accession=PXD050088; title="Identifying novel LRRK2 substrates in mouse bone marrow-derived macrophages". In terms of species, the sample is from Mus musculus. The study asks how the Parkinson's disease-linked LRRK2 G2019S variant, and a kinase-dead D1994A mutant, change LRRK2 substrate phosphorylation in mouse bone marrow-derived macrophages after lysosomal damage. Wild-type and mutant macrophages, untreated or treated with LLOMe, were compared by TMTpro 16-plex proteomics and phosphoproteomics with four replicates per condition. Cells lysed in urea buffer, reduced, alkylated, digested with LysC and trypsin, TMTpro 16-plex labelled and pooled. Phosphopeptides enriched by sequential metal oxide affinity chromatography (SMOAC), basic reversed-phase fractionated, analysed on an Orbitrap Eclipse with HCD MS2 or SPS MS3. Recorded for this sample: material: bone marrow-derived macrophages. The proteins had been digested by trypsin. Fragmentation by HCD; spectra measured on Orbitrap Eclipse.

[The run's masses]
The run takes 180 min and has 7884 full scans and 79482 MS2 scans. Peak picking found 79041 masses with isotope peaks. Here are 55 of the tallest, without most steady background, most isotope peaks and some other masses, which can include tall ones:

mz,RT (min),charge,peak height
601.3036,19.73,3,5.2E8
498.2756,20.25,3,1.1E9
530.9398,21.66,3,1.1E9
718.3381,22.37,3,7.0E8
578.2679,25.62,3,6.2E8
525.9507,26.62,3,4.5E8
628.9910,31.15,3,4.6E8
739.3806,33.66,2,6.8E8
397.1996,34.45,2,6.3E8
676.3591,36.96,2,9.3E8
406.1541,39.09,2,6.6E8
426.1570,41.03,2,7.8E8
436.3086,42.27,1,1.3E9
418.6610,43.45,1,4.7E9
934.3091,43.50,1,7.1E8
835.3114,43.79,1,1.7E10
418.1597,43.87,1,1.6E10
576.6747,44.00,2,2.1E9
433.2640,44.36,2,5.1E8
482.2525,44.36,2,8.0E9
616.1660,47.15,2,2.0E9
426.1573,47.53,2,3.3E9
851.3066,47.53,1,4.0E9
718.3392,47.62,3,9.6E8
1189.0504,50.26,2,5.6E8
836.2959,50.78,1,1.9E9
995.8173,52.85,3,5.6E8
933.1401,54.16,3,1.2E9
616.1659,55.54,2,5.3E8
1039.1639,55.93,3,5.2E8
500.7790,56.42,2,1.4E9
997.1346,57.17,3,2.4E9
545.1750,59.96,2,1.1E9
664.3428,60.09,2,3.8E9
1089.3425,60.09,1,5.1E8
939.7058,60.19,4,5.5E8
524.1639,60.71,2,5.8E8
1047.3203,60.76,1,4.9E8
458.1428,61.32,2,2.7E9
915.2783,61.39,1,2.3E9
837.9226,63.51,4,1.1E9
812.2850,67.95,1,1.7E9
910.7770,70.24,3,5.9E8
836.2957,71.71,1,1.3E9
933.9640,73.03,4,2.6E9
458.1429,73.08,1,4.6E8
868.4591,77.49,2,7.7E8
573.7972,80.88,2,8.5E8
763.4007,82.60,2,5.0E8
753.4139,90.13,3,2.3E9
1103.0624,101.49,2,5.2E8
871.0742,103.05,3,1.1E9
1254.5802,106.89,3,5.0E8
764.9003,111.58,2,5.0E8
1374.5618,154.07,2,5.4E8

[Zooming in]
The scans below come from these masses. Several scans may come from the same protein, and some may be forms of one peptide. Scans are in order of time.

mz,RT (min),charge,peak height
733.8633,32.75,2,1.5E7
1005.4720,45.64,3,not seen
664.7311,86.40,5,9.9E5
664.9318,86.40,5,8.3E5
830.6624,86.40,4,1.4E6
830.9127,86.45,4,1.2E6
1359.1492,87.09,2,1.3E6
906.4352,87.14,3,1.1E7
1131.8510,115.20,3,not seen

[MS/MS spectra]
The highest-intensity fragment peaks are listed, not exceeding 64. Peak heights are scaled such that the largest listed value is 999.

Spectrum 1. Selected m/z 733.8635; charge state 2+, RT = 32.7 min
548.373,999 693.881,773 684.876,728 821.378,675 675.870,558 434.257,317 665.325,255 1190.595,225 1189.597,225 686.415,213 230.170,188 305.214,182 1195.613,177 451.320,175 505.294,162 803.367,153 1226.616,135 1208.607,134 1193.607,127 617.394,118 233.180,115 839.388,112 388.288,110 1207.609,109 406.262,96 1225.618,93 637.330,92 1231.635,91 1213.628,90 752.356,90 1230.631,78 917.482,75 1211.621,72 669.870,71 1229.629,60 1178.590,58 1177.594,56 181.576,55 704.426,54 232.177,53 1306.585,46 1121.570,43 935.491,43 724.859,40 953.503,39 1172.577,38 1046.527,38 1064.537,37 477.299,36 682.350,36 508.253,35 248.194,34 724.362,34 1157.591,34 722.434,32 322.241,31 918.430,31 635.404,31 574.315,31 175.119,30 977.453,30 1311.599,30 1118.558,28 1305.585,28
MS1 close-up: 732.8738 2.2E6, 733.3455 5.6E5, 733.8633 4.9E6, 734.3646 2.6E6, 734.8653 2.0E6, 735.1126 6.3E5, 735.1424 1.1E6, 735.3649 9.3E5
Possible sequences: {"[+304.2071]-EAC[+57.0215]SS[+79.9663]PK[+304.2071]": 0.95}
From: Replication factor C subunit 1 (Rfc1, G3UWX1)
Ions assigned:
- 305.214: cleaved tag
- 406.262: a(1)
- 434.257: b(1)
- 451.320: y(1)
- 477.299: a(2)
- 505.294: b(2)
- 548.373: y(2)
- 617.394: y(3)-H3PO4
- 637.330: a(3)
- 665.325: b(3)
- 684.876: parent-H3PO4^2
- 704.426: y(4)-H3PO4
- 724.362: a(4)
- 724.859: parent-H2O^2
- 752.356: b(4)
- 821.378: b(5)-H3PO4
- 918.430: b(6)-H3PO4
- 935.491: y(6)-H3PO4

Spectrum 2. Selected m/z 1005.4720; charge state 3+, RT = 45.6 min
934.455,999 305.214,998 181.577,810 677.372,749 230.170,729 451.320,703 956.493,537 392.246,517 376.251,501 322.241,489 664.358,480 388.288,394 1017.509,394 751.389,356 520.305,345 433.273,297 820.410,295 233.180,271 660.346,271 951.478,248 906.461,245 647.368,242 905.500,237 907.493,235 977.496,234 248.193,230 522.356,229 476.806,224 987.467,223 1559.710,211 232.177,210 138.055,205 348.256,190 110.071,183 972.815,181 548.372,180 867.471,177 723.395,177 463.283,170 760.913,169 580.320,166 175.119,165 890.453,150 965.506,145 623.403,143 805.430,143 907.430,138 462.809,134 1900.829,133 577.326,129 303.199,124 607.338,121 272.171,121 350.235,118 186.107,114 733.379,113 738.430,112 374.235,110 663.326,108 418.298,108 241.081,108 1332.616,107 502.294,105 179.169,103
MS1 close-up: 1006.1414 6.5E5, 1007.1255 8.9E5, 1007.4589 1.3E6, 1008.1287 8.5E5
Possible sequences: {"[+304.2071]-QSK[+304.2071]PEDS[+79.9663]ASAEDM[+15.9949]EQPPGPGPR": 0.45, "[+304.2071]-QSK[+304.2071]PEDSAS[+79.9663]AEDM[+15.9949]EQPPGPGPR": 0.45}
From: Gem-associated protein 5 (Gemin5, Q8BX17)
Ions assigned (top candidate):
- 175.119: y(1)
- 272.171: y(2)
- 305.214: cleaved tag
- 433.273: b(1)
- 476.806: b(3)^2
- 502.294: b(2)-H2O
- 520.305: b(2)
- 580.320: y(6)
- 647.368: b(6)^2
- 660.346: y(7)-NH3
- 677.372: y(7)
- 760.913: b(9)-H3PO4^2
- 805.430: y(8)
- 972.815: parent-H3PO4^3
- 1017.509: y(10)-CH4SO
- 1332.616: y(13)-CH4SO

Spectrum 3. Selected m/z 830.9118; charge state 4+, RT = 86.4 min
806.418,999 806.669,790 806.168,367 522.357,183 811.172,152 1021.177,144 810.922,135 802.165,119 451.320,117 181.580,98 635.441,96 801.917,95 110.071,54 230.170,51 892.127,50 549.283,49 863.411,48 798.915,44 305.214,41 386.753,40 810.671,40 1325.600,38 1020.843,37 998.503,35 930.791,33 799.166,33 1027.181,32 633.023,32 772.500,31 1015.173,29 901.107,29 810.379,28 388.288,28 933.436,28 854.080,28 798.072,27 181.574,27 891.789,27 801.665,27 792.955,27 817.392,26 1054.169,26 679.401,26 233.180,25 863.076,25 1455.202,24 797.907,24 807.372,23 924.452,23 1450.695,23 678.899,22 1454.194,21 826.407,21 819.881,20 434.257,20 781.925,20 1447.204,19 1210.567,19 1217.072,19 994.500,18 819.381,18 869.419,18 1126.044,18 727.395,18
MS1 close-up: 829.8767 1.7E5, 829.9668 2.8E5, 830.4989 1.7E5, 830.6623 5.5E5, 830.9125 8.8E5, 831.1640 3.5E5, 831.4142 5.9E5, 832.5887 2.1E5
Possible sequences: {"[+304.2071]-EDSSSLASEDRSS[+79.9663]VEREVAEHLAK[+304.2071] as its M+1 isotope": 0.55, "[+304.2071]-EDSSSLASEDRS[+79.9663]SVEREVAEHLAK[+304.2071] as its M+1 isotope": 0.40}
From: Transcription regulator protein BACH1 (Bach1, P97302)
Ions assigned (top candidate):
- 110.071: immonium H
- 305.214: cleaved tag
- 386.753: y(4)^2
- 434.257: b(1)
- 451.320: y(1)
- 522.357: y(2)
- 549.283: b(2)
- 635.441: y(3)
- 678.899: y(9)^2
- 679.401: y(9)^2 iso1
- 772.500: y(4)
- 792.955: y(11)^2
- 806.168: parent-H3PO4^4
- 806.418: parent-H3PO4^4 iso1
- 806.669: parent-H3PO4^4 iso2
- 810.379: b(5)
- 819.381: b(13)-H3PO4^2
- 819.881: b(13)-H3PO4^2 iso1
- 826.407: parent-NH3^4
- 924.452: y(22)^3
- 933.436: b(22)^3
- 994.500: b(7)
- 1210.567: b(9)
- 1325.600: b(10)

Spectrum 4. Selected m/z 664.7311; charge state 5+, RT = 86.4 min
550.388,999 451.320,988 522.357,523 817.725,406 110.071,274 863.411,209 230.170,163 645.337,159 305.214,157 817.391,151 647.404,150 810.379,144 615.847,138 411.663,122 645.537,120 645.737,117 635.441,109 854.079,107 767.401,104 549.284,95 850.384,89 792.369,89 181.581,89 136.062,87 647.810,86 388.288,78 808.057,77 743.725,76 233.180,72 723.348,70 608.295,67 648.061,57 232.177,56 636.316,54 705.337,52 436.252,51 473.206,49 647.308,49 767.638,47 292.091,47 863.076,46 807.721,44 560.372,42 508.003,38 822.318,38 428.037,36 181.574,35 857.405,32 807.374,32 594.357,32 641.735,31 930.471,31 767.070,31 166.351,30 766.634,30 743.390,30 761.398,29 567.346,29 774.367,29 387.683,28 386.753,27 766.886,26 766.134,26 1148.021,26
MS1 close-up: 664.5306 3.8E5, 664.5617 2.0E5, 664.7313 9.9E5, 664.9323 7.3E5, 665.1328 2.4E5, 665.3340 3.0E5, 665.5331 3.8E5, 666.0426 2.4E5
Possible sequences: {"[+304.2071]-EDSSSLASEDRS[+79.9663]SVEREVAEHLAK[+304.2071]": 0.30, "[+304.2071]-EDSSSLAS[+79.9663]EDRSSVEREVAEHLAK[+304.2071]": 0.30, "[+304.2071]-EDSSSLASEDRSS[+79.9663]VEREVAEHLAK[+304.2071]": 0.30}
From: Transcription regulator protein BACH1 (Bach1, P97302)
Ions assigned (top candidate):
- 110.071: immonium H
- 305.214: cleaved tag
- 386.753: y(4)^2
- 451.320: y(1)
- 522.357: y(2)
- 549.284: b(2)
- 635.441: y(3)
- 636.316: b(3)
- 705.337: b(4)-H2O
- 723.348: b(4)
- 792.369: b(5)-H2O
- 810.379: b(5)

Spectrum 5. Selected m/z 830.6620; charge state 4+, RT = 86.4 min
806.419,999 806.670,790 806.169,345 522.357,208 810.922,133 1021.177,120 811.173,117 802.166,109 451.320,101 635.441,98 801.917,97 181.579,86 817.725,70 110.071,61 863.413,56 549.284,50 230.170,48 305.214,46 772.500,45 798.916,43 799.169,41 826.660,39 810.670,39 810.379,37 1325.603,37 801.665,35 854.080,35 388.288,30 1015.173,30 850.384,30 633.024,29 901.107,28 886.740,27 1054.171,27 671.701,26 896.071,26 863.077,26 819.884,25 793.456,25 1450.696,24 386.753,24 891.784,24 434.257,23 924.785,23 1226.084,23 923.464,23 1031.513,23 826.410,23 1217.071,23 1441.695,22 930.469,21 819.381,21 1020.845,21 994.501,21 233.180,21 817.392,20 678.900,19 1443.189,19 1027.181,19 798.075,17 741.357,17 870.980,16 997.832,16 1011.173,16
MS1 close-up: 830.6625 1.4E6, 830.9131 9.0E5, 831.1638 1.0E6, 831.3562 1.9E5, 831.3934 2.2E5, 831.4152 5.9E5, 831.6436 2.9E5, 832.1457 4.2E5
Possible sequences: {"[+304.2071]-EDSSSLASEDRSS[+79.9663]VEREVAEHLAK[+304.2071]": 0.50, "[+304.2071]-EDSSSLASEDRS[+79.9663]SVEREVAEHLAK[+304.2071]": 0.50}
From: Transcription regulator protein BACH1 (Bach1, P97302)
Ions assigned (top candidate):
- 110.071: immonium H
- 305.214: cleaved tag
- 386.753: y(4)^2
- 434.257: b(1)
- 451.320: y(1)
- 522.357: y(2)
- 549.284: b(2)
- 635.441: y(3)
- 678.900: y(9)^2
- 741.357: b(11)^2
- 772.500: y(4)
- 806.169: parent-H3PO4^4
- 806.419: parent-H3PO4^4 iso1
- 806.670: parent-H3PO4^4 iso2
- 810.379: b(5)
- 819.381: b(13)-H3PO4^2
- 819.884: b(13)-H3PO4^2 iso1
- 826.410: parent-NH3^4
- 826.660: parent-NH3^4 iso1
- 870.980: y(13)-H3PO4^2
- 923.464: b(6)
- 994.501: b(7)
- 1325.603: b(10)

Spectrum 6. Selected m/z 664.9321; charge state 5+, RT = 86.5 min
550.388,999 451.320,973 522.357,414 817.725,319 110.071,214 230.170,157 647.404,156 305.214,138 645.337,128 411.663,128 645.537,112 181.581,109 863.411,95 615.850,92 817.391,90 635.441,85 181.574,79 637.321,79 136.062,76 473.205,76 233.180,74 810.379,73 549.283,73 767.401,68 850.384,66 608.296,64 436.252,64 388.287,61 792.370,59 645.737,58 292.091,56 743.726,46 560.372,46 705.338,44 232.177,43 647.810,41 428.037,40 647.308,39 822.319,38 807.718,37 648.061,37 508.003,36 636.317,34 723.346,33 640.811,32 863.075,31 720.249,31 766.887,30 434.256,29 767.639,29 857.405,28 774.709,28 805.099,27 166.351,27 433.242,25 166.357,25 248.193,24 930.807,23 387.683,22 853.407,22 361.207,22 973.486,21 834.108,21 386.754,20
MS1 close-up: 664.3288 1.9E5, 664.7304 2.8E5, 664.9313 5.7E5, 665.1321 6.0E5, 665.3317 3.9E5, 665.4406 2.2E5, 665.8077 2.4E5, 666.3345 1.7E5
Possible sequences: {"[+304.2071]-EDSSSLASEDRS[+79.9663]SVEREVAEHLAK[+304.2071] as its M+1 isotope": 0.30, "[+304.2071]-EDSSSLAS[+79.9663]EDRSSVEREVAEHLAK[+304.2071] as its M+1 isotope": 0.30, "[+304.2071]-EDSSSLASEDRSS[+79.9663]VEREVAEHLAK[+304.2071] as its M+1 isotope": 0.25}
From: Transcription regulator protein BACH1 (Bach1, P97302)
Ions assigned (top candidate):
- 110.071: immonium H
- 305.214: cleaved tag
- 386.754: y(4)^2
- 434.256: b(1)
- 451.320: y(1)
- 522.357: y(2)
- 549.283: b(2)
- 635.441: y(3)
- 636.317: b(3)
- 637.321: b(3) iso1
- 705.338: b(4)-H2O
- 723.346: b(4)
- 792.370: b(5)-H2O
- 810.379: b(5)

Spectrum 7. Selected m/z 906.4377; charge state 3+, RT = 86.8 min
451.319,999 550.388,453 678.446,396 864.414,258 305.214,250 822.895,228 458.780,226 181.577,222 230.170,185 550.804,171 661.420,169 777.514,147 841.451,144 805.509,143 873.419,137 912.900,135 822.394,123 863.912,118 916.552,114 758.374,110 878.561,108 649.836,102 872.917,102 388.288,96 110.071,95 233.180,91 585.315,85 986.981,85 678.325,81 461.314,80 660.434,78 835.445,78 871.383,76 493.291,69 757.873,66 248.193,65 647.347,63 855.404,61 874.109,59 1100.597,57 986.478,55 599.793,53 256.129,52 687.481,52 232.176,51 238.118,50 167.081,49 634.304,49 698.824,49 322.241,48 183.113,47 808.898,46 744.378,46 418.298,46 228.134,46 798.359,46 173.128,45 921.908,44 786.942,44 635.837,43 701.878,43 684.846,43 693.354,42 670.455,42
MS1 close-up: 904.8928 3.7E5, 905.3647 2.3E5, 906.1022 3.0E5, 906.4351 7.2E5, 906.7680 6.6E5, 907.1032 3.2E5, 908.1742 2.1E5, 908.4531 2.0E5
Possible sequences: {"[+304.2071]-RIINDS[+79.9663]DS[+79.9663]ESEETVQVK[+304.2071]": 0.98}
From: Replication factor C subunit 1 (Rfc1, G3UWX1)
Ions assigned:
- 228.134: internal-IN
- 305.214: cleaved tag
- 451.319: y(1)
- 458.780: b(5)^2
- 461.314: b(1)
- 493.291: b(6)-H3PO4^2
- 550.388: y(2)
- 550.804: b(7)-H3PO4^2
- 599.793: b(7)^2
- 634.304: b(8)-H3PO4^2
- 660.434: y(3)-H2O
- 661.420: y(3)-NH3
- 670.455: b(3)-NH3
- 678.446: y(3)
- 687.481: b(3)
- 698.824: b(9)-H3PO4^2
- 777.514: y(4)
- 871.383: b(12)-H3PO4^2
- 878.561: y(5)
- 916.552: b(5)
- 921.908: b(13)-H3PO4^2
- 1100.597: b(7)-H3PO4

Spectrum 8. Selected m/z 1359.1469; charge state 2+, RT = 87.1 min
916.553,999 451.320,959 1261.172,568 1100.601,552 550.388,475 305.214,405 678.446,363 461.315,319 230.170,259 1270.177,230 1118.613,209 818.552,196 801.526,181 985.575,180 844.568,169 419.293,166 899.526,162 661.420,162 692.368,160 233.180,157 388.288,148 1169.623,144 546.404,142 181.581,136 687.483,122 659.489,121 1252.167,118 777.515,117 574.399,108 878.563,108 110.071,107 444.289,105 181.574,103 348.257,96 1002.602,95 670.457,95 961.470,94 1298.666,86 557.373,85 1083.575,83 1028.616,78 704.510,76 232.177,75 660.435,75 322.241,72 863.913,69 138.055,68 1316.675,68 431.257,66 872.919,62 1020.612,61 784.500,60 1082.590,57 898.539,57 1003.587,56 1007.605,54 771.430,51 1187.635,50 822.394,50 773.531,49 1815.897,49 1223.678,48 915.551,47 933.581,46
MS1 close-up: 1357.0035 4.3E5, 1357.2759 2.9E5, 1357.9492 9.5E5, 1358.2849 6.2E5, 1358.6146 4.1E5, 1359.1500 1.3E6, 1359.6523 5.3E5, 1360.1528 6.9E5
Same neutral mass as scan 7, at another charge and at about the same time. A modification may sit on another residue here, which would move the fragments between the two sites. The peaks in common include scan 7's b(1), b(3), b(5), y(1), y(2), y(3), y(4) and y(5).
Possible sequences: {"[+304.2071]-RIINDSDS[+79.9663]ES[+79.9663]EETVQVK[+304.2071]": 0.98}
From: Replication factor C subunit 1 (Rfc1, G3UWX1)
Ions assigned:
- 305.214: cleaved tag
- 451.320: y(1)
- 461.315: b(1)
- 546.404: a(2)
- 550.388: y(2)
- 557.373: b(2)-NH3
- 574.399: b(2)
- 659.489: a(3)
- 660.435: y(3)-H2O
- 661.420: y(3)-NH3
- 670.457: b(3)-NH3
- 678.446: y(3)
- 687.483: b(3)
- 773.531: a(4)
- 777.515: y(4)
- 784.500: b(4)-NH3
- 801.526: b(4)
- 878.563: y(5)
- 898.539: b(5)-H2O
- 899.526: b(5)-NH3
- 916.553: b(5)
- 985.575: b(6)-H2O
- 1003.587: b(6)
- 1007.605: y(6)
- 1100.601: b(7)-H2O
- 1118.613: b(7)
- 1187.635: b(8)-H3PO4
- 1316.675: b(9)-H3PO4

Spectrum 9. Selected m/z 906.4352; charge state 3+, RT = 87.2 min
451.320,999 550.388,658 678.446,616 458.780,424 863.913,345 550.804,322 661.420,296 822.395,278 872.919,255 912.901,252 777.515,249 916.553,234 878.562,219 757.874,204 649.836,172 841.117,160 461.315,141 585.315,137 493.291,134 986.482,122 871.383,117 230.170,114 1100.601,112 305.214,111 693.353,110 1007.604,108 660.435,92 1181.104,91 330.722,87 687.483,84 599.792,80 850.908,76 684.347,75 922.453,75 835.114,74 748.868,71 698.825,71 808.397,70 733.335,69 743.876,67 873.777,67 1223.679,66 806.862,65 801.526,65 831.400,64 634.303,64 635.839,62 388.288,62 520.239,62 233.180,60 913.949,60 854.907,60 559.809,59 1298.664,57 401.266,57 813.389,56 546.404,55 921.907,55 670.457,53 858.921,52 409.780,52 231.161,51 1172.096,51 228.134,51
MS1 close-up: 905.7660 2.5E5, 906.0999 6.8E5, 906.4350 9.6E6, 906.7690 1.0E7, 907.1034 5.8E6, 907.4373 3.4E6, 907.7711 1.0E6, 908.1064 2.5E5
The same neutral mass as scan 8, at another charge and at about the same time. A modification may sit on another residue here, which would move the fragments between the two sites. The peaks in common include that scan's b(4), b(5), y(1), y(2), y(3), y(4), y(5) and y(6).
Possible sequences: {"[+304.2071]-RIINDS[+79.9663]DS[+79.9663]ESEETVQVK[+304.2071]": 0.99}
From: Replication factor C subunit 1 (Rfc1, G3UWX1)
Ions assigned:
- 228.134: internal-IN
- 231.161: b(1)^2
- 305.214: cleaved tag
- 401.266: b(4)^2
- 451.320: y(1)
- 458.780: b(5)^2
- 461.315: b(1)
- 493.291: b(6)-H3PO4^2
- 546.404: a(2)
- 550.388: y(2)
- 550.804: b(7)-H3PO4^2
- 599.792: b(7)^2
- 634.303: b(8)-H3PO4^2
- 660.435: y(3)-H2O
- 661.420: y(3)-NH3
- 670.457: b(3)-NH3
- 678.446: y(3)
- 687.483: b(3)
- 698.825: b(9)-H3PO4^2
- 777.515: y(4)
- 801.526: b(4)
- 806.862: b(11)-H3PO4^2
- 871.383: b(12)-H3PO4^2
- 873.777: parent-H3PO4^3
- 878.562: y(5)
- 916.553: b(5)
- 921.907: b(13)-H3PO4^2
- 1007.604: y(6)
- 1100.601: b(7)-H3PO4
- 1223.679: y(8)

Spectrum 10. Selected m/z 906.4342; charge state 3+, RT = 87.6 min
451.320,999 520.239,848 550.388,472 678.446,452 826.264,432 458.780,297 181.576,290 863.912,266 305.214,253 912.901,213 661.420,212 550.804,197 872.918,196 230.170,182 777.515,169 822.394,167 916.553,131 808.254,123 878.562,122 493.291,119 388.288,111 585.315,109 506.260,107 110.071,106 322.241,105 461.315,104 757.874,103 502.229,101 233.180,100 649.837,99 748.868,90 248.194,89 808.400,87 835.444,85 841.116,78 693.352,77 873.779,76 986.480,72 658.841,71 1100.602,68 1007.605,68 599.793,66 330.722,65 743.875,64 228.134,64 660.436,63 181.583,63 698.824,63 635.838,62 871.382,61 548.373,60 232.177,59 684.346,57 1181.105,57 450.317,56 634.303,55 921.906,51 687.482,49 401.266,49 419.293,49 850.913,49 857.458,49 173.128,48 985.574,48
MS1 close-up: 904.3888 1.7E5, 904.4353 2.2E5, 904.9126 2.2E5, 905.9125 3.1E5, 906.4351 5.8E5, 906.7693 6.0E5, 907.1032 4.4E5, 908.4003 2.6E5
Same neutral mass as scan 8, in a different charge state. A modification may sit on another residue here, which would move the fragments between the two sites. The peaks in common include scan 8's b(3), b(5), y(1), y(2), y(3), y(4), y(5) and y(6).
Possible sequences: {"[+304.2071]-RIINDS[+79.9663]DS[+79.9663]ESEETVQVK[+304.2071]": 0.95, "[+304.2071]-RIINDS[+79.9663]DSES[+79.9663]EETVQVK[+304.2071]": 0.05}
From: Replication factor C subunit 1 (Rfc1, G3UWX1)
Ions assigned (top candidate):
- 228.134: internal-IN
- 305.214: cleaved tag
- 401.266: b(4)^2
- 451.320: y(1)
- 458.780: b(5)^2
- 461.315: b(1)
- 493.291: b(6)-H3PO4^2
- 550.388: y(2)
- 550.804: b(7)-H3PO4^2
- 599.793: b(7)^2
- 634.303: b(8)-H3PO4^2
- 660.436: y(3)-H2O
- 661.420: y(3)-NH3
- 678.446: y(3)
- 687.482: b(3)
- 698.824: b(9)-H3PO4^2
- 777.515: y(4)
- 871.382: b(12)-H3PO4^2
- 873.779: parent-H3PO4^3
- 878.562: y(5)
- 916.553: b(5)
- 921.906: b(13)-H3PO4^2
- 985.574: b(6)-H3PO4
- 1007.605: y(6)
- 1100.602: b(7)-H3PO4

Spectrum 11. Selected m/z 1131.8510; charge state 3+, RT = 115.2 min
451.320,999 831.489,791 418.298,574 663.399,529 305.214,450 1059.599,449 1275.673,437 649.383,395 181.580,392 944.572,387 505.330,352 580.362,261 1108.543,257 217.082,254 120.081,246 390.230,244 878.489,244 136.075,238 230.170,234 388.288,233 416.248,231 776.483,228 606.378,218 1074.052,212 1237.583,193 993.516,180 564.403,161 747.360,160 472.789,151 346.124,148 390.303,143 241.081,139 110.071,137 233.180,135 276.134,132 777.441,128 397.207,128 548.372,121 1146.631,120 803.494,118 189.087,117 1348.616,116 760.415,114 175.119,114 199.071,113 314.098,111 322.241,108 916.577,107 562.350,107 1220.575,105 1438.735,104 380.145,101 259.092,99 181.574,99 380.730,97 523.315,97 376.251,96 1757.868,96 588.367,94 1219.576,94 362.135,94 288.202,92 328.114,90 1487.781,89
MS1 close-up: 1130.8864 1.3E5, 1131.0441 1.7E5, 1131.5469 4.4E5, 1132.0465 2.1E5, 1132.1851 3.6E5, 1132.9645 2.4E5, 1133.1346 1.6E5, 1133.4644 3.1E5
Possible sequences: {"[+304.2071]-LSTGPALDSEYSEEFQEDDTQS[+79.9663]EK[+304.2071]": 0.99}
From: Replication factor C subunit 1 (Rfc1, G3UWX1)
Ions assigned:
- 120.081: immonium F
- 136.075: immonium Y
- 189.087: internal-ST
- 199.071: internal-SE-H2O
- 217.082: internal-SE
- 241.081: internal-EE-H2O
- 259.092: internal-EE
- 276.134: internal-FQ
- 305.214: cleaved tag
- 328.114: internal-SEE-H2O
- 346.124: internal-SEE
- 362.135: internal-SEY-H2O
- 380.145: internal-SEY
- 390.303: a(1)
- 397.207: internal-PALD
- 418.298: b(1)
- 451.320: y(1)
- 505.330: b(2)
- 562.350: y(2)-H2O
- 580.362: y(2)
- 588.367: b(3)-H2O
- 606.378: b(3)
- 649.383: y(3)-H3PO4
- 663.399: b(4)
- 747.360: y(3)
- 777.441: y(4)-H3PO4
- 803.494: a(6)
- 831.489: b(6)
- 878.489: y(5)-H3PO4
- 916.577: a(7)
- 944.572: b(7)
- 993.516: y(6)-H3PO4
- 1059.599: b(8)
- 1108.543: y(7)-H3PO4
- 1146.631: b(9)
- 1237.583: y(8)-H3PO4
- 1275.673: b(10)
- 1438.735: b(11)

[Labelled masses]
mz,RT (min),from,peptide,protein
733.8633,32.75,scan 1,[+304.2071]-EAC[+57.0215]SS[+79.9663]PK[+304.2071],Rfc1
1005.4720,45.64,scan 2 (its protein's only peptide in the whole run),[+304.2071]-QSK[+304.2071]PEDS[+79.9663]ASAEDM[+15.9949]EQPPGPGPR (site uncertain),Gemin5 (rests on one peptide)
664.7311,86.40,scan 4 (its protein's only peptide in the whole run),[+304.2071]-EDSSSLASEDRS[+79.9663]SVEREVAEHLAK[+304.2071] (site uncertain),Bach1 (rests on one peptide)
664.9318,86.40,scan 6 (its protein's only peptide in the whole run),[+304.2071]-EDSSSLASEDRS[+79.9663]SVEREVAEHLAK[+304.2071] as its M+1 isotope (site uncertain),Bach1 (rests on one peptide)
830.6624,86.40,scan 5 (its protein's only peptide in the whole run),[+304.2071]-EDSSSLASEDRSS[+79.9663]VEREVAEHLAK[+304.2071] (site uncertain),Bach1 (rests on one peptide)
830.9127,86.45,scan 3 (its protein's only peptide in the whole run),[+304.2071]-EDSSSLASEDRSS[+79.9663]VEREVAEHLAK[+304.2071] as its M+1 isotope (site uncertain),Bach1 (rests on one peptide)
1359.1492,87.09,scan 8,[+304.2071]-RIINDSDS[+79.9663]ES[+79.9663]EETVQVK[+304.2071],Rfc1
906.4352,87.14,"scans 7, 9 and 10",[+304.2071]-RIINDS[+79.9663]DS[+79.9663]ESEETVQVK[+304.2071],Rfc1
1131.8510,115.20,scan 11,[+304.2071]-LSTGPALDSEYSEEFQEDDTQS[+79.9663]EK[+304.2071],Rfc1

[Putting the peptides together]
- Scans 1, 7, 8, 9, 10 and 11: 3 peptides of Replication factor C subunit 1 (Rfc1, G3UWX1). These scans cover residues 63-79, 319-325 and 1082-1105 of its 1145 residues.